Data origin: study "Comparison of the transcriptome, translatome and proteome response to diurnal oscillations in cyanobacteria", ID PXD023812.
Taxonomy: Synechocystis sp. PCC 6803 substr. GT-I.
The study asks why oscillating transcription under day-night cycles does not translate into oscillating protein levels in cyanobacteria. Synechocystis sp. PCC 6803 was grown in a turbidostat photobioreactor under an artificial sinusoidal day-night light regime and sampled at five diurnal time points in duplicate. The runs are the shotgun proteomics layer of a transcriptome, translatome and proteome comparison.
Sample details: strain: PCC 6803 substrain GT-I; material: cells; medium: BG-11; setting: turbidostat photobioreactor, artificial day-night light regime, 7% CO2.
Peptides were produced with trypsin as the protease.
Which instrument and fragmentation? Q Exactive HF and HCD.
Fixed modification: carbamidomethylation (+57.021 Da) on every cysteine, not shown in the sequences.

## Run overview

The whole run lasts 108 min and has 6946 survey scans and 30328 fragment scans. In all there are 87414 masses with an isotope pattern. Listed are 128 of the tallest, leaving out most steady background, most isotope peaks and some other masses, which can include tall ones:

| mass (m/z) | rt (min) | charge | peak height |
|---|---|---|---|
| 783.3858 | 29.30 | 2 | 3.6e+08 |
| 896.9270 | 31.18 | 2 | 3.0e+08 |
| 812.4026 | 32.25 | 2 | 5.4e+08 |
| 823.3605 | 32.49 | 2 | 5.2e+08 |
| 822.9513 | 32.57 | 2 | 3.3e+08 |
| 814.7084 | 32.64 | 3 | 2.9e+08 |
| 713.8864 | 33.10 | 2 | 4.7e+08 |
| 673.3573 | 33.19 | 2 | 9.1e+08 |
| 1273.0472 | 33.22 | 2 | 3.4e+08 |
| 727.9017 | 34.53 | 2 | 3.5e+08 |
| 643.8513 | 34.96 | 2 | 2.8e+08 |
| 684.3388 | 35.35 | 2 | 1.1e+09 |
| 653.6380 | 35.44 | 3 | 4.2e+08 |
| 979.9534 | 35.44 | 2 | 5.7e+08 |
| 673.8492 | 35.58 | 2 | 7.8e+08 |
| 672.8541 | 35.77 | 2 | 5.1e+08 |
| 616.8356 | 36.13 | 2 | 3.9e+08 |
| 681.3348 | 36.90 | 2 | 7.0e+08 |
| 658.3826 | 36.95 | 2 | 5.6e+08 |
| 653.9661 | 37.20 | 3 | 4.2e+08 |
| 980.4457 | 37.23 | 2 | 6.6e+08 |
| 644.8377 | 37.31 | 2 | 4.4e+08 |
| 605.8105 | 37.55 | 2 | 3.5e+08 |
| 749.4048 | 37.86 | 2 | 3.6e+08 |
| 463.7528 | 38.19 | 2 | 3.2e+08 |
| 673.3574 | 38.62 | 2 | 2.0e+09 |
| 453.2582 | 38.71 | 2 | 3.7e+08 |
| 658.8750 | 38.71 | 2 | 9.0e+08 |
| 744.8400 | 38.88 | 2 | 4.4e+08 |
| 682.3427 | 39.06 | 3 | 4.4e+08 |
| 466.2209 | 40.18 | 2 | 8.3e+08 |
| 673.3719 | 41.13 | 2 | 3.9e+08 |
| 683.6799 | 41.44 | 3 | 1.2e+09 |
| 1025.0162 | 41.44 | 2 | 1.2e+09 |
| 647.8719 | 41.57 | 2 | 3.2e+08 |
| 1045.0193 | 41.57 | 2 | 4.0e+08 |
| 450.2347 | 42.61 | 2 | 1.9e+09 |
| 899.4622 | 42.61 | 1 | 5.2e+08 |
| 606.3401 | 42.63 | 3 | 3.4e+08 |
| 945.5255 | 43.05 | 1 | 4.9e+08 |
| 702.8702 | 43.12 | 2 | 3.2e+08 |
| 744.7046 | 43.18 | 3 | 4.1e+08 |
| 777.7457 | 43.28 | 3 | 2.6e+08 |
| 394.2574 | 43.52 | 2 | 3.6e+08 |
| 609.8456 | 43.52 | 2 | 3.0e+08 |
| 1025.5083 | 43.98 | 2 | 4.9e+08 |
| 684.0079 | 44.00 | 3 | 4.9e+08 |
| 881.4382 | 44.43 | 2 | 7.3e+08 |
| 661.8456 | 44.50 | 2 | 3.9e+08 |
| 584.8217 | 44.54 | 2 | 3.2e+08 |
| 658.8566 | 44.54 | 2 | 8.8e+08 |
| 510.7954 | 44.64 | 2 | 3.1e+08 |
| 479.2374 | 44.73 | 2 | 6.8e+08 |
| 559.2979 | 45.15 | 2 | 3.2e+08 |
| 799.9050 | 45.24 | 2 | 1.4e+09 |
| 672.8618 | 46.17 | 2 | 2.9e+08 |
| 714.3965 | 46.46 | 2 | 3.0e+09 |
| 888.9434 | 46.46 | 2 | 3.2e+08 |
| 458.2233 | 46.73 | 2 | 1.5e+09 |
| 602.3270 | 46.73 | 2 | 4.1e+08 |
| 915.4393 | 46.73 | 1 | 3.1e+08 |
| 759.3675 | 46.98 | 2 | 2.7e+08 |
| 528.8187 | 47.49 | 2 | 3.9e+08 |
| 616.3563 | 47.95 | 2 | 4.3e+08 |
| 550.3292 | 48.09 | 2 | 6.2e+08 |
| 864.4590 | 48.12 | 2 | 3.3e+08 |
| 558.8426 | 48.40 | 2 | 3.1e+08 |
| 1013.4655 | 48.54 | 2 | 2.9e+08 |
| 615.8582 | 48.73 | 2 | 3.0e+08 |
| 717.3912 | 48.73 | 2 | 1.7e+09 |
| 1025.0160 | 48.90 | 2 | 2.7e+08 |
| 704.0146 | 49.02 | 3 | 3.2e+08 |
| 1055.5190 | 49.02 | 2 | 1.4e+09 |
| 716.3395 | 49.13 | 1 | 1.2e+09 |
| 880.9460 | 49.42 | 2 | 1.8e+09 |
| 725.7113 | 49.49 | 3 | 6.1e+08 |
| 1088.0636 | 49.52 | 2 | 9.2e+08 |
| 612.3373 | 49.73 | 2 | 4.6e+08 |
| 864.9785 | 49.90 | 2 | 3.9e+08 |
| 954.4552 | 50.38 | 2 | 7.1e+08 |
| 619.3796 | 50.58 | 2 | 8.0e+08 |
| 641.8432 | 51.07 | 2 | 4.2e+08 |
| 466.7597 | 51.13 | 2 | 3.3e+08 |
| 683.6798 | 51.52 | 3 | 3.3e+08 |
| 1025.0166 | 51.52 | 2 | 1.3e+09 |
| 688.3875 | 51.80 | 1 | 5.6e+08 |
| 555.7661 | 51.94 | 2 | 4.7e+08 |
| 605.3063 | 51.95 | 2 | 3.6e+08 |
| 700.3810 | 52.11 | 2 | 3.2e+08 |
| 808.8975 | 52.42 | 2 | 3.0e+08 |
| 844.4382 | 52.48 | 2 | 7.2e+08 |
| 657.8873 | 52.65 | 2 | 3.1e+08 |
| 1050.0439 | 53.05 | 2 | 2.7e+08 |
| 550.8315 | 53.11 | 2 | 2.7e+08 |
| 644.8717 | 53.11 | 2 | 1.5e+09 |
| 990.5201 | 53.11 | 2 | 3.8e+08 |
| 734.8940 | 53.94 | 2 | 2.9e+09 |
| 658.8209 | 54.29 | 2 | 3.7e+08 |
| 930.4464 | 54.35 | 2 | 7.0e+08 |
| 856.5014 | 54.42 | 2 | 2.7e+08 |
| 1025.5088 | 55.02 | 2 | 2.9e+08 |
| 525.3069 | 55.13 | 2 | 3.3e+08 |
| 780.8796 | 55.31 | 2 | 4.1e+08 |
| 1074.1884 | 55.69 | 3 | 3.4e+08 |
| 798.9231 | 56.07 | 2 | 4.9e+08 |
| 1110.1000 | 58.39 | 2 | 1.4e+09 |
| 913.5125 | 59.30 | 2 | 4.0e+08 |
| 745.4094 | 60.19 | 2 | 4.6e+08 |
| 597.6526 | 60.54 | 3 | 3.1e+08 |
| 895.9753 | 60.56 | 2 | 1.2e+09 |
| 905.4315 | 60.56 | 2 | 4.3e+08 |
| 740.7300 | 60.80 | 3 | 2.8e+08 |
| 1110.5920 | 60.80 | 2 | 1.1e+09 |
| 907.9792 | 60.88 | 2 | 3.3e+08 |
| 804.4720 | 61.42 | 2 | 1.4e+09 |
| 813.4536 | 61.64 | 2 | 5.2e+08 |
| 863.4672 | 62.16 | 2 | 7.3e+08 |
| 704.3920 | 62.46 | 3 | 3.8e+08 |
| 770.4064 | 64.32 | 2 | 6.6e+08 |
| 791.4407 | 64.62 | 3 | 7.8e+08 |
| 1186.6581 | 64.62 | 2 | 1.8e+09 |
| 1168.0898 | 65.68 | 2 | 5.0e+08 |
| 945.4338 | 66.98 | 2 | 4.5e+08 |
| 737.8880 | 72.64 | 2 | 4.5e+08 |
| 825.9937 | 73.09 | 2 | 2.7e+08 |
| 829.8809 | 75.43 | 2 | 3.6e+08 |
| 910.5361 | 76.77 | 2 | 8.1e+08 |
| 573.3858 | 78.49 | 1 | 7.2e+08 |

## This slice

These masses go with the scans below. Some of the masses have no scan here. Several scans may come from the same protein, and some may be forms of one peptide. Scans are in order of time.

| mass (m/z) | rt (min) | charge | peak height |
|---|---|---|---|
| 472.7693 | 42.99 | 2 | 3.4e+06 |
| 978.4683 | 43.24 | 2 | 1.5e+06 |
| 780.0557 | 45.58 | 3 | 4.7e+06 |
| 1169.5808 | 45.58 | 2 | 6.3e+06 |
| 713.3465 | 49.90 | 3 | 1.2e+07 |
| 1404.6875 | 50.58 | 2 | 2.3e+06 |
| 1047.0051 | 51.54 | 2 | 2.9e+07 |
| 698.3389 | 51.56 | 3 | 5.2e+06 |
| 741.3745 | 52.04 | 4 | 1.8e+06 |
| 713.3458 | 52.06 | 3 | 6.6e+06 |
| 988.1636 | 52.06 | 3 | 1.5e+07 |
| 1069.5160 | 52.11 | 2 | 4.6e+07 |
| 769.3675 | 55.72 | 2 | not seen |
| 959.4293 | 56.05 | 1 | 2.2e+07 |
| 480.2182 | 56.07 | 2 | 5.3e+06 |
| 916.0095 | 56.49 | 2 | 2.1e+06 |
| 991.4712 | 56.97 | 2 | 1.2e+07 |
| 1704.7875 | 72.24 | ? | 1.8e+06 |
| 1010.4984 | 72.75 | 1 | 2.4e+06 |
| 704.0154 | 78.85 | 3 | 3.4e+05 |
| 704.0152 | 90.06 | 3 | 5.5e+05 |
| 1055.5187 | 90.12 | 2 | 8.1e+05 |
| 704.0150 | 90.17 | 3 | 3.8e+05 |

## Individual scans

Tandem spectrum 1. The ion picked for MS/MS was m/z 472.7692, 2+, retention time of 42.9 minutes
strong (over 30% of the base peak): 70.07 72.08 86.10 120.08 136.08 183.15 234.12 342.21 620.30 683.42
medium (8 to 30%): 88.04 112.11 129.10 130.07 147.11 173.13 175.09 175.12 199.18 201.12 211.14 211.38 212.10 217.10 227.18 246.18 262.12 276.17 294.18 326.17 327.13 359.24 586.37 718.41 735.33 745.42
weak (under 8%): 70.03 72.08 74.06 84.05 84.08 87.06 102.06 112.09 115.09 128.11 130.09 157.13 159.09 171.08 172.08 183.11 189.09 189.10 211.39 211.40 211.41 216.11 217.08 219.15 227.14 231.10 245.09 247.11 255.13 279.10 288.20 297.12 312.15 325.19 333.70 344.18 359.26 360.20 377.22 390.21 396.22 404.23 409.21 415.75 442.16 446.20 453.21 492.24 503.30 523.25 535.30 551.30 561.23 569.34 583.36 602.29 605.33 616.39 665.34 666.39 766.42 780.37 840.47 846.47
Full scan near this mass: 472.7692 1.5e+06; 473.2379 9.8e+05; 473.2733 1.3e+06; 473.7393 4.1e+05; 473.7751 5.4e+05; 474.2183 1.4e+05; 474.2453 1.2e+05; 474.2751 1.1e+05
Best hit: NFPNLALR
How sure: near certain
From: Sll0414 protein (sll0414, Q55112)
Assignments: 683.42 y6, 234.12 a2, 120.08 F immonium, 86.10 L/I immonium, 342.21 y6^2, 70.07 P immonium, 175.12 y1, 586.37 y5, 262.12 b2, 212.10 internal PN, 359.24 y3, 333.70 y6-NH3^2, 415.75 y7^2, 325.19 internal PNL, 87.06 a1, 569.34 y5-NH3, 666.39 y6-NH3, 288.20 y2, 112.09 R-NH3 immonium, 396.22 internal PNLA, 245.09 b2-NH3
Apparently also in the isolation window: VTEILGWK (2+), giving 147.11 y1, 201.12 b2, 390.21 y3, 503.30 y4, 745.42 y6, 846.47 y7

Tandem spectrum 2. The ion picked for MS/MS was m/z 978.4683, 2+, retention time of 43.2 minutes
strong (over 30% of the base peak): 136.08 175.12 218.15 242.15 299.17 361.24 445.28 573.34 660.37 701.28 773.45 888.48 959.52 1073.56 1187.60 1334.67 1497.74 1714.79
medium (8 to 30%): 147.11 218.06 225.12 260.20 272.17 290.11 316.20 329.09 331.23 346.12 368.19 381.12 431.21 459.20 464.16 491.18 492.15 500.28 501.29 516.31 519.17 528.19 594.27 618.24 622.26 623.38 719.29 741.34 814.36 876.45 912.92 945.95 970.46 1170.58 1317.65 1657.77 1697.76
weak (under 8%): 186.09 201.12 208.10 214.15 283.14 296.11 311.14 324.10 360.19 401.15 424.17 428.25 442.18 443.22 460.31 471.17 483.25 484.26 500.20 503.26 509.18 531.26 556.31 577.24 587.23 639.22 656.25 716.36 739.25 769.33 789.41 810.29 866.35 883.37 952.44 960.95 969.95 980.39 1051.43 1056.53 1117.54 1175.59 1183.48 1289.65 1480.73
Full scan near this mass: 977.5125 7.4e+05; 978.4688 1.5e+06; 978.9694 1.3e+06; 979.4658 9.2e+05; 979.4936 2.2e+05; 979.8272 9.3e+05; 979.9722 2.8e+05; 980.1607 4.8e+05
Best hit: LQGCYFNNADLSGANLAK
How sure: near certain
From: Sll0414 protein (sll0414, Q55112)
Assignments: 1187.60 y12, 1334.67 y13, 242.15 b2, 660.37 y7, 1714.79 y16, 959.52 y10, 888.48 y9, 1073.56 y11, 773.45 y8, 573.34 y6, 1497.74 y14, 136.08 Y immonium, 299.17 b3, 445.28 y4, 218.15 y2, 381.12 internal GCY, 147.11 y1, 225.12 b2-NH3, 218.06 internal GC, 459.20 b4, 331.23 y3, 1317.65 y13-NH3, 1170.58 y12-NH3, 346.12 internal QGC, 594.27 a5, 1657.77 y15, 516.31 y5, 431.21 a4, 1697.76 y16-NH3, 912.92 y17-H2O^2, 970.46 prec-NH3^2 isotope, 528.19 internal GCYF, 741.34 a6, 622.26 b5, 969.95 prec-NH3^2, 1056.53 y11-NH3, 186.09 internal QG, 769.33 b6, 1183.48 b10, 509.18 internal QGCY, 980.39 b8-NH3, 883.37 b7, 428.25 y4-NH3, 556.31 y6-NH3, 324.10 internal CY, 1051.43 b9-NH3, 214.15 a2, 201.12 y2-NH3, 442.18 b4-NH3, 866.35 b7-NH3, 296.11 internal CY-CO, 311.14 internal YF, 471.17 internal CYF, 283.14 internal YF-CO

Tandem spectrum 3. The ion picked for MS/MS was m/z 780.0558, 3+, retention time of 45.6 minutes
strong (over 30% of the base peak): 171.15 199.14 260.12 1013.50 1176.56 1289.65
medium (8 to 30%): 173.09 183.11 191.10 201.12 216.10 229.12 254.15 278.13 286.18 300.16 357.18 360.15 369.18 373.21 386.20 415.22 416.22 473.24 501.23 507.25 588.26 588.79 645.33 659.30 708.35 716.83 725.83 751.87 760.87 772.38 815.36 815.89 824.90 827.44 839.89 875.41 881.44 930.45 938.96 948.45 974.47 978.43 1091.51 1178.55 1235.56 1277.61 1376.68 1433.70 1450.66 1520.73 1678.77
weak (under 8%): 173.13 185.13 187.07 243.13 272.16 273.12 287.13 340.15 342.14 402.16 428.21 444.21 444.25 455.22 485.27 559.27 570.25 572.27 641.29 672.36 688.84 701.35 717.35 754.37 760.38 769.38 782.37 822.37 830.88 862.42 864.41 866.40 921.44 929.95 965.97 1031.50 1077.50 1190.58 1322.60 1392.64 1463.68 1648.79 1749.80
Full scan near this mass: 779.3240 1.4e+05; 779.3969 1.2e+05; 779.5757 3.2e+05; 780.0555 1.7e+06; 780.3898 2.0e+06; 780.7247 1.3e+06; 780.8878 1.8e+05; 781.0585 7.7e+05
Best hit: VVSQADARGEYLSGSQLDALSAT
How sure: near certain
From: C-phycocyanin beta subunit (cpcB, Q54714)
Assignments: 171.15 a2, 199.14 b2, 260.12 y3-H2O, 1289.65 b12, 1176.56 b11, 1013.50 b10, 173.09 y2-H2O, 216.10 internal SQ, 191.10 y2, 1376.68 b13, 824.90 b16^2, 254.15 internal ALS-H2O, 815.89 b16-H2O^2, 938.96 b18^2, 300.16 internal LDA, 229.12 internal LD, 183.11 internal LS-H2O, 760.87 b15^2, 357.18 internal QLD, 588.79 b11^2, 1520.73 b15, 751.87 b15-H2O^2, 708.35 b14-H2O^2, 201.12 internal LS, 881.44 b17^2, 827.44 b8, 507.25 b10^2, 974.47 b19^2, 930.45 b18-NH3^2, 1433.70 b14, 286.18 b3, 373.21 y4-H2O, 278.13 y3, 645.33 b12^2, 360.15 internal SGSQ, 386.20 internal VSQA, 187.07 internal AD, 1648.79 b16, 688.84 b13^2, 559.27 y6-H2O, 485.27 b5, 185.13 internal AL, 272.16 internal ALS, 444.25 y5-H2O, 929.95 b18-H2O^2, 173.13 internal LS-CO, 444.21 internal SQLD, 402.16 internal SQAD, 1031.50 y11-H2O, 672.36 y7-H2O, 273.12 internal GSQ, 287.13 internal SQA, 965.97 b19-NH3^2, 428.21 internal QLDA

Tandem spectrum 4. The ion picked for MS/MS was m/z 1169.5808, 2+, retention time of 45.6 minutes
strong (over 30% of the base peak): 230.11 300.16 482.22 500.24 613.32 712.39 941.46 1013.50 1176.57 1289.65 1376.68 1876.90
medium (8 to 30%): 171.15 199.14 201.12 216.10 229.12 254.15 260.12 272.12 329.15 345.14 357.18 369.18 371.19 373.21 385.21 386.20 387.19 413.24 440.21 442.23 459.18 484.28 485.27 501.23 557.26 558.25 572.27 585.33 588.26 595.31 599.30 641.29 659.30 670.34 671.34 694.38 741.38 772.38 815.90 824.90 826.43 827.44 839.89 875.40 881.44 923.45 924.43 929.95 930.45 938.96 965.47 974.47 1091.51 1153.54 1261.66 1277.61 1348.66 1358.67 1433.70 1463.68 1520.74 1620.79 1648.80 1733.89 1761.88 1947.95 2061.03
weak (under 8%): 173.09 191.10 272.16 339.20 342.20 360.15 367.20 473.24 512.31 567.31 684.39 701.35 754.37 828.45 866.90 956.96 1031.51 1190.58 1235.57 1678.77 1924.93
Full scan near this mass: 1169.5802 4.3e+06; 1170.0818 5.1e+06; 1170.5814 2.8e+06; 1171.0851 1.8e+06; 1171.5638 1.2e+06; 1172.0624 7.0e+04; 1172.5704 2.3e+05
The same neutral mass as scan 3, in a different charge state and at about the same time. The peaks in common include that scan's b14, b15, b16, b16^2, b17^2, b18^2, b19^2 and y2.
Best hit: VVSQADARGEYLSGSQLDALSAT
How sure: near certain
From: C-phycocyanin beta subunit (cpcB, Q54714)
Assignments: 1289.65 b12, 1013.50 b10, 1176.57 b11, 1376.68 b13, 1876.90 b18, 300.16 internal LDA, 1648.80 b16, 1761.88 b17, 1520.74 b15, 827.44 b8, 171.15 a2, 260.12 y3-H2O, 1433.70 b14, 938.96 b18^2, 1947.95 b19, 199.14 b2, 974.47 b19^2, 1261.66 a12, 881.44 b17^2, 815.90 b16-H2O^2, 824.90 b16^2, 930.45 b18-NH3^2, 413.24 internal LDAL, 965.47 b19-H2O^2, 671.34 b7, 929.95 b18-H2O^2, 254.15 internal ALS-H2O, 386.20 internal VSQA, 357.18 internal QLD, 1358.67 b13-H2O, 485.27 b5, 2061.03 b20, 387.19 internal DALS, 373.21 y4-H2O, 1620.79 a16, 173.09 y2-H2O, 1031.51 y11-H2O, 1924.93 y19, 191.10 y2, 360.15 internal SGSQ, 272.16 internal ALS

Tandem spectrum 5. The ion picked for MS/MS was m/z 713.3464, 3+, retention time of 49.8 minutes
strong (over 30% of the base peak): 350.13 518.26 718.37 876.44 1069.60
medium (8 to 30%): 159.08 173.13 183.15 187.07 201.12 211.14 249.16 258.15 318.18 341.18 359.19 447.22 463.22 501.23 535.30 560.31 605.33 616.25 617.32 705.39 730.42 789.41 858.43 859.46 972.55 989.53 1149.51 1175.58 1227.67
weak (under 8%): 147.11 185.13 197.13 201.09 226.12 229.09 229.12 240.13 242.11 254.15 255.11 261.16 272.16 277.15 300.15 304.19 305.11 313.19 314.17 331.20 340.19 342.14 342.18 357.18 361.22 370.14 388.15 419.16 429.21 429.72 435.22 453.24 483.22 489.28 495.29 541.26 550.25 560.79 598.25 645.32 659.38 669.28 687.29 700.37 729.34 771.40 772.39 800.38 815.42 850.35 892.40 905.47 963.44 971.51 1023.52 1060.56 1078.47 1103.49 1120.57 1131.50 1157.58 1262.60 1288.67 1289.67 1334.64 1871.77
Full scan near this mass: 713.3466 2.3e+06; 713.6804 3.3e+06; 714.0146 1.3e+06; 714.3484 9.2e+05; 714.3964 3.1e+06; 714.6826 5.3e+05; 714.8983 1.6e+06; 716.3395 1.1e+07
Best hit: GEYLSGS[Formyl]QLDALSATVAEGNK
How sure: likely
From: C-phycocyanin beta subunit (cpcB, Q54714), if the peptide is right
Assignments: 876.44 y9, 350.13 b3, 718.37 y7, 518.26 y5, 789.41 y8, 201.12 internal LS, 173.13 internal LS-CO, 617.32 y6, 318.18 y3, 159.08 a2, 187.07 b2, 447.22 y4, 989.53 y10, 1149.51 b11, 359.19 internal SATV, 463.22 b4, 258.15 internal LSG, 1175.58 y12, 249.16 internal YL-CO, 858.43 y9-H2O, 501.23 y5-NH3, 1060.56 y11, 1078.47 b10, 963.44 b9, 300.15 internal LDA, 435.22 a4, 550.25 b5, 254.15 internal ALS-H2O, 261.16 y2, 1157.58 y12-H2O, 277.15 internal YL, 971.51 y10-H2O, 272.16 internal ALS, 429.21 y4-H2O, 771.40 y8-H2O, 1131.50 b11-H2O, 1289.67 y13 isotope, 240.13 internal LSG-H2O, 700.37 y7-H2O, 1288.67 y13, 201.09 internal AE, 388.15 internal SGS[Formyl]Q, 850.35 b8, 429.72 y9-H2O^2, 147.11 y1, 357.18 internal S[Formyl]QL, 229.12 internal LD, 185.13 internal AL

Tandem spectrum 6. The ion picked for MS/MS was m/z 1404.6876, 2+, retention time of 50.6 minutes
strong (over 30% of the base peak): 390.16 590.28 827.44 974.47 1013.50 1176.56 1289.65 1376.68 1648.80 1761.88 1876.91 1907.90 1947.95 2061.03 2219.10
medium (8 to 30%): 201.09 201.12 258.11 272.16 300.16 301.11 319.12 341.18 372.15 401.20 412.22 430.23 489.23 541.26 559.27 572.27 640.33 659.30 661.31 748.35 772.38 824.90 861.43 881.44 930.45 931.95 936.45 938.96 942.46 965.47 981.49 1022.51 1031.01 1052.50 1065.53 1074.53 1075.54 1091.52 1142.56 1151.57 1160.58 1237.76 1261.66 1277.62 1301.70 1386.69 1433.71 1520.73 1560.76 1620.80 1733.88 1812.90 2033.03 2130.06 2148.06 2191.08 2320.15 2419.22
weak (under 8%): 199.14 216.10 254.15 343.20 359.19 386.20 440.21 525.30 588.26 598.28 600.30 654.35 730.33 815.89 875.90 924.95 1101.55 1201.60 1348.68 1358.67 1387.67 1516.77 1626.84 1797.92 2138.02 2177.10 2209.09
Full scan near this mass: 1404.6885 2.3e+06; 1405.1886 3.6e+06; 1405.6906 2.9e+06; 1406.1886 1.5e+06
Against scan 4, the neutral mass is about 470.21 Da heavier. Shared peaks include that scan's b16^2, b17, b17^2, b18, b18^2, b19, b19^2 and b20. Moved by the same mass: scan 4's y2 to 661.31 (y7 here).
Best hit: VVSQADARGEYLSGSQLDALSATVAEGN
How sure: near certain
From: C-phycocyanin beta subunit (cpcB, Q54714)
Assignments: 1289.65 b12, 2061.03 b20, 1876.91 b18, 1013.50 b10, 1376.68 b13, 390.16 y4, 1176.56 b11, 1907.90 y19-NH3, 974.47 b19^2, 1648.80 b16, 1947.95 b19, 2219.10 b22, 1761.88 b17, 827.44 b8, 590.28 y6, 1520.73 b15, 489.23 y5, 2148.06 b21, 938.96 b18^2, 748.35 y8, 2033.03 a20, 2320.15 b23, 319.12 y3, 1031.01 b20^2, 1433.71 b14, 2419.22 b24, 1151.57 b23-H2O^2, 201.09 internal AE, 1160.58 y12, 301.11 y3-H2O, 300.16 internal LDA, 272.16 internal ALS, 965.47 b19-H2O^2, 661.31 y7, 881.44 b17^2, 1022.51 b20-NH3^2, 572.27 y6-H2O, 1261.66 a12, 372.15 y4-H2O, 401.20 internal TVAE, 2130.06 b21-H2O, 930.45 b18-NH3^2, 258.11 internal ADA, 2191.08 y22-H2O, 1074.53 b21^2, 1142.56 y12-H2O, 1065.53 b21-H2O^2, 1733.88 a17, 1620.80 a16, 861.43 y9, 824.90 b16^2, 201.12 internal LS, 199.14 b2, 386.20 internal VSQA, 1358.67 b13-H2O, 2209.09 y22, 254.15 internal ALS-H2O, 359.19 internal SATV, 730.33 y8-H2O, 600.30 b6, 2138.02 y21, 216.10 internal SQ, 1201.60 b24-NH3^2, 343.20 internal ALSA, 815.89 b16-H2O^2

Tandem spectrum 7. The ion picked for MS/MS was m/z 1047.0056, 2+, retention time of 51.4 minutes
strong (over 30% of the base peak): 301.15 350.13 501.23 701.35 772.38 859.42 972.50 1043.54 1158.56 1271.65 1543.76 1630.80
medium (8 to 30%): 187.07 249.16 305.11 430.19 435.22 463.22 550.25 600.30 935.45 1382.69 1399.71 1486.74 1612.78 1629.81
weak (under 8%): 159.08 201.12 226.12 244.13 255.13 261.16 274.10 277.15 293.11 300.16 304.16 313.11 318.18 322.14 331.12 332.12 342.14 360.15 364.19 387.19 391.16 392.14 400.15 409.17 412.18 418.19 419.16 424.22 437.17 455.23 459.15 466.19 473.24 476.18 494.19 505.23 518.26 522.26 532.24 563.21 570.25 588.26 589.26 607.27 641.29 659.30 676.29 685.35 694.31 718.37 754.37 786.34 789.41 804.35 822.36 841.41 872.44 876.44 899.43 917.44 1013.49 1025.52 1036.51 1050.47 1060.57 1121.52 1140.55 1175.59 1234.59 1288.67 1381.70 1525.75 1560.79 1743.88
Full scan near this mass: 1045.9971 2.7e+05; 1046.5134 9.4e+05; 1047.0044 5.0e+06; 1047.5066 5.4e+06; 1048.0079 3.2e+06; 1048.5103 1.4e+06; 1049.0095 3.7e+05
Best hit: unknown

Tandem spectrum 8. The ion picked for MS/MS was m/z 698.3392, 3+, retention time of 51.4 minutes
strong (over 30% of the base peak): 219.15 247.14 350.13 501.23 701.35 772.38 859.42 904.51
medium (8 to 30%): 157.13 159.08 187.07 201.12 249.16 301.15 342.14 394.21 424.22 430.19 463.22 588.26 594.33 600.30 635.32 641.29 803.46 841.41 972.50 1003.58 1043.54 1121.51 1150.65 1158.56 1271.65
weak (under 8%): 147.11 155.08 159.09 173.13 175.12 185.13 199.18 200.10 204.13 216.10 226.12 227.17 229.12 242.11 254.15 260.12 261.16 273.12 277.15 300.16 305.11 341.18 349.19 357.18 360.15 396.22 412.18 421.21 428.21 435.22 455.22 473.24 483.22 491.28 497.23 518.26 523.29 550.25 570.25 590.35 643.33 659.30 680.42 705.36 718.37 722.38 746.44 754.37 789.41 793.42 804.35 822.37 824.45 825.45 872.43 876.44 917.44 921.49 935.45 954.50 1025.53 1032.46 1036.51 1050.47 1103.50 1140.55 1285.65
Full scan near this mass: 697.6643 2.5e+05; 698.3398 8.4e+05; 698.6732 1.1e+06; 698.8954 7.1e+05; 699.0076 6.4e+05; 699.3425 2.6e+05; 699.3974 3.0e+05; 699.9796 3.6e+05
Best hit: no peptide assigned

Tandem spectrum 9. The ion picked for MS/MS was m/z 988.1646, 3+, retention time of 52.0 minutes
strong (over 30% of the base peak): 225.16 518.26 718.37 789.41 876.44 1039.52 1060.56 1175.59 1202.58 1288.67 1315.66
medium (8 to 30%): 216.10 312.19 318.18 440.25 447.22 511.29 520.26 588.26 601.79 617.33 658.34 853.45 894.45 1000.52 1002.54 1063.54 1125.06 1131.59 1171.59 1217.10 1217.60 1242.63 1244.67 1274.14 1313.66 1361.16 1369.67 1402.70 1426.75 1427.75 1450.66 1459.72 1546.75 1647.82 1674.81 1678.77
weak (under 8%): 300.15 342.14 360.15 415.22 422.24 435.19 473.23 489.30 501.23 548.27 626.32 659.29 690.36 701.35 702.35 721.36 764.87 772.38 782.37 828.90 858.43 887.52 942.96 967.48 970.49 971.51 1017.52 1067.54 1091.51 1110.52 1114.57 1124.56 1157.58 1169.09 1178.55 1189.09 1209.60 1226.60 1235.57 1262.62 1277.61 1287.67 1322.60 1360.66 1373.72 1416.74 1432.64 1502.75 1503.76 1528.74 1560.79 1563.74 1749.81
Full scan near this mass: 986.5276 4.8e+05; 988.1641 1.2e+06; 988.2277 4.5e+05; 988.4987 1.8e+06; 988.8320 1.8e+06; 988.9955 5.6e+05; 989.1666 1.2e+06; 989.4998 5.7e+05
Best hit: [Delta:H(2)C(2)]-VVSQADARGEYLSGSQLDALSATVAEGNK
How sure: toss-up
From: C-phycocyanin beta subunit (cpcB, Q54714), if the peptide is right
Assignments: 876.44 y9, 1175.59 y12, 1315.66 b12, 225.16 b2, 1288.67 y13, 1202.58 b11, 789.41 y8, 518.26 y5, 1060.56 y11, 1039.52 b10, 718.37 y7, 1369.67 y27^2, 1217.60 y24-H2O^2, 1402.70 b13, 318.18 y3, 447.22 y4, 1546.75 b15, 601.79 b11^2, 617.33 y6, 1459.72 b14, 853.45 b8, 1674.81 b16, 894.45 b17^2, 511.29 b5, 1125.06 y22-NH3^2, 1361.16 y27-NH3^2, 216.10 internal SQ, 1647.82 y17, 312.19 b3, 440.25 b4, 520.26 b10^2, 658.34 b12^2, 1287.67 a12, 1503.76 y15, 772.38 y8-NH3, 1560.79 y16, 721.36 b14-H2O^2, 1416.74 y14, 626.32 b6, 501.23 y5-NH3, 360.15 internal SGSQ, 1528.74 b15-H2O, 1169.09 y23^2, 764.87 b15-H2O^2, 858.43 y9-H2O, 300.15 internal LDA, 422.24 b4-H2O, 701.35 y7-NH3, 942.96 b18-H2O^2, 1360.66 y27-H2O^2, 828.90 b16-H2O^2, 1157.58 y12-H2O, 971.51 y10-H2O, 1124.56 y22-H2O^2, 1226.60 y24^2

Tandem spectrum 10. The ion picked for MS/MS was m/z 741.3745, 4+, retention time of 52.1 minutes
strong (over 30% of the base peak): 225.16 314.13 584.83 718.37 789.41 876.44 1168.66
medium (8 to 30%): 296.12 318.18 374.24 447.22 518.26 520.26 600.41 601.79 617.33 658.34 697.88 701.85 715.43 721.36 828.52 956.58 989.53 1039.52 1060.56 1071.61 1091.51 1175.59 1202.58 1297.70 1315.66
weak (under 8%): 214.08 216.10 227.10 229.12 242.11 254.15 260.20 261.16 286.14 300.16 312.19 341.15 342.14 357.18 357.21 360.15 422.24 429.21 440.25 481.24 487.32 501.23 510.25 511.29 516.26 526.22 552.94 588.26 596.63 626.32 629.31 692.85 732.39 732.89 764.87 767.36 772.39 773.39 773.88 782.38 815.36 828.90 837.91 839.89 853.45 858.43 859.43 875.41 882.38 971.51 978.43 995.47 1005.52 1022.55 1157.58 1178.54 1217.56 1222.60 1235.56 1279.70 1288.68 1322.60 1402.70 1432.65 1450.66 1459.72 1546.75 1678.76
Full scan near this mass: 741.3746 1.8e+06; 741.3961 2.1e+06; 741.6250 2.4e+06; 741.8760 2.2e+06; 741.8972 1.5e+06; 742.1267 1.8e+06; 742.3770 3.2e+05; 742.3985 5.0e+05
Best hit: [Delta:H(2)C(2)]-VVSQADARGEYLSGSQLDALSATVAEGNK
How sure: toss-up
From: C-phycocyanin beta subunit (cpcB, Q54714), if the peptide is right
Assignments: 876.44 y9, 225.16 b2, 718.37 y7, 789.41 y8, 518.26 y5, 601.79 b11^2, 1315.66 b12, 989.53 y10, 1202.58 b11, 1175.59 y12, 1039.52 b10, 617.33 y6, 447.22 y4, 658.34 b12^2, 318.18 y3, 1060.56 y11, 520.26 b10^2, 721.36 b14-H2O^2, 701.85 b13^2, 1402.70 b13, 858.43 y9-H2O, 216.10 internal SQ, 300.16 internal LDA, 764.87 b15-H2O^2, 501.23 y5-NH3, 511.29 b5, 312.19 b3, 1546.75 b15, 229.12 internal LD, 357.18 internal QLD, 773.88 b15^2, 360.15 internal SGSQ, 1288.68 y13, 853.45 b8, 440.25 b4, 1459.72 b14, 692.85 b13-H2O^2, 261.16 y2, 971.51 y10-H2O, 837.91 b16^2, 1157.58 y12-H2O, 828.90 b16-H2O^2, 626.32 b6, 422.24 b4-H2O, 772.39 y8-NH3, 429.21 y4-H2O

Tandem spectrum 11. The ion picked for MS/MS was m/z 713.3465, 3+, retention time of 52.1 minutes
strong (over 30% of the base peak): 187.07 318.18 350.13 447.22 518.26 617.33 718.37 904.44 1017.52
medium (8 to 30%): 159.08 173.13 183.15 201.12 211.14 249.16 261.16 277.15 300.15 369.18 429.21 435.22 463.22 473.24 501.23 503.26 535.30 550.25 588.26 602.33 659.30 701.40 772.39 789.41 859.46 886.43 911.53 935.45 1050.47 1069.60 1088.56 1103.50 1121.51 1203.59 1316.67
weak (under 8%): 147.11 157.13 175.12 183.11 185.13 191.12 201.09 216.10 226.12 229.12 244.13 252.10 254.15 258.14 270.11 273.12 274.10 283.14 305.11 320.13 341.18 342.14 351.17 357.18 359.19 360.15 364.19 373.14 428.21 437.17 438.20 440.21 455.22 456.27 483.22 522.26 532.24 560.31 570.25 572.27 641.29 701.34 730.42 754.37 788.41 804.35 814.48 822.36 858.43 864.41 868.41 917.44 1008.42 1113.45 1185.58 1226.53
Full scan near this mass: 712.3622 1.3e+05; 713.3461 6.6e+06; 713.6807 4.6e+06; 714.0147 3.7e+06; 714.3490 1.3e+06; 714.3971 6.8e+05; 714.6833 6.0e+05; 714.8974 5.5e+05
Best hit: GEYLSGSQLDALS[Formyl]ATVAEGNK
How sure: very likely
From: C-phycocyanin beta subunit (cpcB, Q54714)
Assignments: 904.44 y9, 518.26 y5, 350.13 b3, 718.37 y7, 617.33 y6, 318.18 y3, 1017.52 y10, 447.22 y4, 187.07 b2, 1203.59 y12, 789.41 y8, 886.43 y9-H2O, 159.08 a2, 1088.56 y11, 1121.51 b11, 201.12 internal LS, 463.22 b4, 249.16 internal YL-CO, 173.13 internal LS-CO, 772.39 y8-NH3, 935.45 b9, 1316.67 y13, 300.15 internal LDA, 1103.50 b11-H2O, 550.25 b5, 501.23 y5-NH3, 1050.47 b10, 435.22 a4, 429.21 y4-H2O, 261.16 y2, 277.15 internal YL, 229.12 internal LD, 822.36 b8, 216.10 internal SQ, 273.12 internal GSQ, 360.15 internal SGSQ, 804.35 b8-H2O, 147.11 y1, 1185.58 y12-H2O, 157.13 internal AL-CO, 917.44 b9-H2O, 357.18 internal QLD, 522.26 a5, 532.24 b5-H2O, 201.09 internal AE, 183.11 internal LS-H2O, 364.19 internal YLS, 428.21 internal QLDA, 258.14 internal LSG, 701.34 y7-NH3, 185.13 internal AL, 244.13 y2-NH3

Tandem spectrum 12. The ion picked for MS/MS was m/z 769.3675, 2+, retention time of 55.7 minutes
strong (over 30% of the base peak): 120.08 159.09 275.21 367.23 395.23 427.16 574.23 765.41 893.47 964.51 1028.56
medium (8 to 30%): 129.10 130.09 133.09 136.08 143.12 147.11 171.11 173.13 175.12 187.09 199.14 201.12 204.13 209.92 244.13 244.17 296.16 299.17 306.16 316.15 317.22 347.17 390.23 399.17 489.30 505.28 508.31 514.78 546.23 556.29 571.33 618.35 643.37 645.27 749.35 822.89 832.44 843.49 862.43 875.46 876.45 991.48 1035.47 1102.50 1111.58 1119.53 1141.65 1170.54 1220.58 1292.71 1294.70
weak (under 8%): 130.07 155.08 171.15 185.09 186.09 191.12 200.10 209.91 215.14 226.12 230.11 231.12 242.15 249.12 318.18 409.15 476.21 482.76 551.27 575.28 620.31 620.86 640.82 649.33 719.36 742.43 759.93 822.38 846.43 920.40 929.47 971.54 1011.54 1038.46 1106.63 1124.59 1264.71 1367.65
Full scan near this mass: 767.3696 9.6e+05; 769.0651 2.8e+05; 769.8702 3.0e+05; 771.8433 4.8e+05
Best hit: [Gln->pyro-Glu]-QEWFAQFEVDKK
How sure: near certain
From: Sll0414 protein (sll0414, Q55112)
Assignments: 120.08 F immonium, 159.09 W immonium, 427.16 b3, 964.51 y8, 765.41 y6, 574.23 b4, 893.47 y7, 275.21 y2, 129.10 y1-H2O, 147.11 y1, 1111.58 y9, 546.23 a4, 390.23 y3, 618.35 y5, 876.45 y7-NH3, 399.17 a3, 645.27 b5, 489.30 y4, 556.29 y9^2, 130.09 y1-NH3, 347.17 internal FAQ, 875.46 y7-H2O, 244.13 internal DK, 482.76 y8^2, 920.40 b7, 649.33 y10^2, 409.15 b3-H2O, 200.10 internal AQ, 640.82 y10-NH3^2, 476.21 internal AQFE
Apparently also in the isolation window: GLFTQELEDGMLGK (2+), giving 171.11 b2, 204.13 y2, 317.22 y3, 318.18 b3, 505.28 y5, 620.31 y6, 749.35 y7, 862.43 y8, 991.48 y9, 1220.58 y11, 1367.65 y12

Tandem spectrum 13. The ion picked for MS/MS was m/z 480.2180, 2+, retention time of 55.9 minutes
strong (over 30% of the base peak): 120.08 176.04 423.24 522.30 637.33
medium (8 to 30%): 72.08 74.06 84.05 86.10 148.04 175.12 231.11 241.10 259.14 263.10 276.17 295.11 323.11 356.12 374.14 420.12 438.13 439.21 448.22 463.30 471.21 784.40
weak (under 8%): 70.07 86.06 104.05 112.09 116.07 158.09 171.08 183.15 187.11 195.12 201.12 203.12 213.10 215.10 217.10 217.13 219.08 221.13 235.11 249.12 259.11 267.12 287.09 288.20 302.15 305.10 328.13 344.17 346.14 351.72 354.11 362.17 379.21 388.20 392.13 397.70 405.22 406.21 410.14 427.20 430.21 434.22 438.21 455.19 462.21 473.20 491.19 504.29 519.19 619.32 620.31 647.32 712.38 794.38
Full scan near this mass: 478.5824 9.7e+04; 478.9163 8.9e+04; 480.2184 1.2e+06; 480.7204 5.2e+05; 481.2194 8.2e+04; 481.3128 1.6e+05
Best hit: [Formyl]-M[Oxidation]FDVFTR
How sure: very likely
From: C-phycocyanin beta subunit (cpcB, Q54714)
Assignments: 120.08 F immonium, 637.33 y5, 423.24 y3, 522.30 y4, 176.04 b1, 448.22 prec-CH4SO^2, 175.12 y1, 438.13 b3, 276.17 y2, 374.14 b3-CH4SO, 231.11 internal FT-H2O, 72.08 V immonium, 263.10 internal FD, 295.11 a2, 323.11 b2, 148.04 a1, 784.40 y6, 259.14 y2-NH3, 74.06 T immonium, 420.12 b3-H2O, 471.21 prec-H2O^2, 406.21 y3-NH3, 305.10 b2-H2O, 235.11 internal FD-CO, 619.32 y5-H2O, 158.09 y1-NH3, 410.14 a3, 473.20 b4-CH4SO, 249.12 internal FT, 362.17 internal FDV, 405.22 y3-H2O, 620.31 y5-NH3, 112.09 R-NH3 immonium, 259.11 b2-CH4SO, 187.11 internal DV-CO, 104.05 M immonium, 221.13 internal FT-CO, 215.10 internal DV, 519.19 b4-H2O, 504.29 y4-H2O

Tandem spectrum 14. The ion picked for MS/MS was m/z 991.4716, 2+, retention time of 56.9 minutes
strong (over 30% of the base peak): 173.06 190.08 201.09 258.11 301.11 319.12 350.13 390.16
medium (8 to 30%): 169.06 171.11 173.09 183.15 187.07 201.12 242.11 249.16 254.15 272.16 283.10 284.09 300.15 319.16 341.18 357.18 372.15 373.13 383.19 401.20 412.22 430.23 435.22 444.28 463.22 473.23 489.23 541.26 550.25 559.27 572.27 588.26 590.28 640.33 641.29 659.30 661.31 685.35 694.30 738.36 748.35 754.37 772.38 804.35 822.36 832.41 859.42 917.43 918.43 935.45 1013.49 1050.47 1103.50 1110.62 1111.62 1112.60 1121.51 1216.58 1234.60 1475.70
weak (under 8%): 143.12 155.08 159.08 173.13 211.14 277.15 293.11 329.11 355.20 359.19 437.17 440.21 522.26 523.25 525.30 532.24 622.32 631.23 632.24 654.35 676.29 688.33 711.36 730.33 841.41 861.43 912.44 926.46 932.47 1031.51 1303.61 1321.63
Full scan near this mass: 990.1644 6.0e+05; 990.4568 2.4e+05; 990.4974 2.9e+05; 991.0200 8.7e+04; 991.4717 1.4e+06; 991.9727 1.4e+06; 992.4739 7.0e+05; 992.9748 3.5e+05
Against scan 6, this peptide measures about 826.43 Da lighter. The peaks in common include that scan's y3, y4, y5, y6, y7, y8 and y9. Shifted by that mass: that scan's b10 to 187.07 (b2 here), b11 to 350.13 (b3 here), b12 to 463.22 (b4 here), b13 to 550.25 (b5 here), b15 to 694.30 (b7 here).
Best hit: GEYLSGSQLDALSATVAEGN
How sure: near certain
From: C-phycocyanin beta subunit (cpcB, Q54714)
Assignments: 190.08 y2, 350.13 b3, 390.16 y4, 201.09 internal AE, 301.11 y3-H2O, 173.06 y2-NH3, 319.12 y3, 258.11 internal AEG, 1234.60 b12, 372.15 y4-H2O, 1121.51 b11, 463.22 b4, 550.25 b5, 935.45 b9, 489.23 y5, 590.28 y6, 187.07 b2, 748.35 y8, 173.09 internal AT, 171.11 internal VA, 435.22 a4, 201.12 internal LS, 272.16 internal ALS, 300.15 internal LDA, 1103.50 b11-H2O, 1475.70 b15-H2O, 822.36 b8, 401.20 internal TVAE, 661.31 y7, 804.35 b8-H2O, 1216.58 b12-H2O, 373.13 y4-NH3, 694.30 b7, 249.16 internal YL-CO, 918.43 b9-H2O isotope, 917.43 b9-H2O, 357.18 internal QLD, 572.27 y6-H2O, 169.06 b2-H2O, 254.15 internal ALS-H2O, 1050.47 b10, 730.33 y8-H2O, 932.47 y10, 861.43 y9, 173.13 internal LS-CO, 1321.63 b13, 532.24 b5-H2O, 1303.61 b13-H2O, 155.08 internal AT-H2O, 359.19 internal SATV, 159.08 a2, 676.29 b7-H2O, 143.12 internal VA-CO, 293.11 internal EY, 522.26 a5, 277.15 internal YL

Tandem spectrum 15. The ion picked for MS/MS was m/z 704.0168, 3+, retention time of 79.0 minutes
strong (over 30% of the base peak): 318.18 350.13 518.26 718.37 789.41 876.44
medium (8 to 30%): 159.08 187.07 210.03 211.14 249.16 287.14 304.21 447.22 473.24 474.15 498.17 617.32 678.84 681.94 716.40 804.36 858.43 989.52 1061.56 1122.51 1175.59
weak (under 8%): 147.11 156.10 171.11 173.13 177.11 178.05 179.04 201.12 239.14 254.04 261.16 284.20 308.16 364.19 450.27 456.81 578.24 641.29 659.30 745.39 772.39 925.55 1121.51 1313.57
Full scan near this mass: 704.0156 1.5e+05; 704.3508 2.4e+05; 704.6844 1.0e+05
Against scan 11, this peptide measures about 27.99 Da lighter. Shared peaks include scan 11's y1, y2, y3, y4, y5, y6, y7 and y8. Moved by the same mass: that scan's y9 to 876.44, y10 to 989.52, y12 to 1175.59.
Best hit: GEYLSGSQLDALSATVAEGNK
How sure: near certain
From: C-phycocyanin beta subunit (cpcB, Q54714)
Assignments: 876.44 y9, 350.13 b3, 718.37 y7, 518.26 y5, 789.41 y8, 318.18 y3, 617.32 y6, 187.07 b2, 447.22 y4, 989.52 y10, 858.43 y9-H2O, 1175.59 y12, 804.36 b8-H2O, 159.08 a2, 1122.51 b11 isotope, 1121.51 b11, 171.11 internal VA, 147.11 y1, 364.19 internal YLS, 772.39 y8-NH3, 173.13 internal LS-CO, 201.12 internal LS, 261.16 y2

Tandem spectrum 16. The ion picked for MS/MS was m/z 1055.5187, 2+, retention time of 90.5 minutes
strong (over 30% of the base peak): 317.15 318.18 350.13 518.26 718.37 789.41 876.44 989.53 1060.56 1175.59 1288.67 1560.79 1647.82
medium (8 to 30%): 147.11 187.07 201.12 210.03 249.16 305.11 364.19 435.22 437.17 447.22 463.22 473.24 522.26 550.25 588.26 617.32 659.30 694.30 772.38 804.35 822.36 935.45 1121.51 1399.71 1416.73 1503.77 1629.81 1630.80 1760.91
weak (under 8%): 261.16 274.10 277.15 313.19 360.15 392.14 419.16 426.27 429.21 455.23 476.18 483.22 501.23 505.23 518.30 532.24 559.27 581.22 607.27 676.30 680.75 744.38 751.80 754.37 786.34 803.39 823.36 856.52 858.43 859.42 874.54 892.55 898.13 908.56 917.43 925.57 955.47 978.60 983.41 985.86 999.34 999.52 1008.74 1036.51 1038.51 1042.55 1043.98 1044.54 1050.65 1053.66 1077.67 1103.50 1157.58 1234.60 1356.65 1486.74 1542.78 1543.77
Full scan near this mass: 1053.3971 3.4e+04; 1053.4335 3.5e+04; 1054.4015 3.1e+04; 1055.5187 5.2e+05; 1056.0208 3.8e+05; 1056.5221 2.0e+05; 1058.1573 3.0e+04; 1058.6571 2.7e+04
The same neutral mass as scan 15, in a different charge state, but 12 min later. The peaks in common include scan 15's y4, y5, y6, y7, y8, y9, y10 and y12.
Best hit: GEYLSGSQLDALSATVAEGNK
How sure: near certain
From: C-phycocyanin beta subunit (cpcB, Q54714)
Assignments: 350.13 b3, 876.44 y9, 1175.59 y12, 1647.82 y17, 518.26 y5, 1288.67 y13, 1560.79 y16, 989.53 y10, 1060.56 y11, 718.37 y7, 789.41 y8, 318.18 y3, 1416.73 y14, 447.22 y4, 1503.77 y15, 617.32 y6, 187.07 b2, 463.22 b4, 1399.71 y14-NH3, 935.45 b9, 1630.80 y17-NH3, 249.16 internal YL-CO, 822.36 b8, 550.25 b5, 772.38 y8-NH3, 435.22 a4, 364.19 internal YLS, 804.35 b8-H2O, 694.30 b7, 1121.51 b11, 522.26 a5, 1629.81 y17-H2O, 201.12 internal LS, 147.11 y1, 1760.91 y18, 1543.77 y16-NH3, 1234.60 b12, 532.24 b5-H2O, 1157.58 y12-H2O, 917.43 b9-H2O, 277.15 internal YL, 360.15 internal SGSQ, 676.30 b7-H2O, 501.23 y5-NH3, 1103.50 b11-H2O, 1542.78 y16-H2O, 858.43 y9-H2O, 607.27 b6, 429.21 y4-H2O, 859.42 y9-NH3, 261.16 y2, 1042.55 y11-H2O, 1486.74 y15-NH3

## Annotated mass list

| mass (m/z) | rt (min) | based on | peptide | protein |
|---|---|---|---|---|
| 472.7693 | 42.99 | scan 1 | NFPNLALR | Sll0414 protein (Q55112) |
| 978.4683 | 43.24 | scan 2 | LQGCYFNNADLSGANLAK | Sll0414 protein (Q55112) |
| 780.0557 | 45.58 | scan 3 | VVSQADARGEYLSGSQLDALSAT | cpcB |
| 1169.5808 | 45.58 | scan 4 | VVSQADARGEYLSGSQLDALSAT | cpcB |
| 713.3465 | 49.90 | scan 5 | GEYLSGS[Formyl]QLDALSATVAEGNK (uncertain) | cpcB, if the peptide is right |
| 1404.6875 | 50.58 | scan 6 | VVSQADARGEYLSGSQLDALSATVAEGN | cpcB |
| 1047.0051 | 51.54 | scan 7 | unknown | - |
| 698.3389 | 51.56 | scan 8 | unknown | - |
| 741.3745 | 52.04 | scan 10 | [Delta:H(2)C(2)]-VVSQADARGEYLSGSQLDALSATVAEGNK (uncertain) | cpcB, if the peptide is right |
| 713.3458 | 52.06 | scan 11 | GEYLSGSQLDALS[Formyl]ATVAEGNK | cpcB |
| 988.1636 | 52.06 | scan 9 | [Delta:H(2)C(2)]-VVSQADARGEYLSGSQLDALSATVAEGNK (only a guess) | cpcB, if the peptide is right |
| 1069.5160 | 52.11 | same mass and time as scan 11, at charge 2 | GEYLSGSQLDALS[Formyl]ATVAEGNK | cpcB |
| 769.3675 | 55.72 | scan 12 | [Gln->pyro-Glu]-QEWFAQFEVDKK | Sll0414 protein (Q55112) |
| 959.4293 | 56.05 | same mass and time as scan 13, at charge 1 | [Formyl]-M[Oxidation]FDVFTR | cpcB |
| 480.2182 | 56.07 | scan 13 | [Formyl]-M[Oxidation]FDVFTR | cpcB |
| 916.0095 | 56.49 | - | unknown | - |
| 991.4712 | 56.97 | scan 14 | GEYLSGSQLDALSATVAEGN | cpcB |
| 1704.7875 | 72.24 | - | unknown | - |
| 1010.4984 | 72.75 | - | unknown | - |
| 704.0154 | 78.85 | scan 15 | GEYLSGSQLDALSATVAEGNK | cpcB |
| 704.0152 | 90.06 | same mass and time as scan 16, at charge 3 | GEYLSGSQLDALSATVAEGNK | cpcB |
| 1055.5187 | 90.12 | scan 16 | GEYLSGSQLDALSATVAEGNK | cpcB |
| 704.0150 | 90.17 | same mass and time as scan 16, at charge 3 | GEYLSGSQLDALSATVAEGNK | cpcB |

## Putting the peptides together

- Scans 1, 2 and 12: 3 peptides of Sll0414 protein (sll0414, Q55112). These scans cover residues 20-27, 61-78 and 221-232 of its 286 residues.
- Scans 3, 4, 6, 11, 13, 14, 15 and 16: 5 peptides of C-phycocyanin beta subunit (cpcB, Q54714). These scans cover residues 1-36 of its 172 residues. Scans 5, 9 and 10 may belong here too.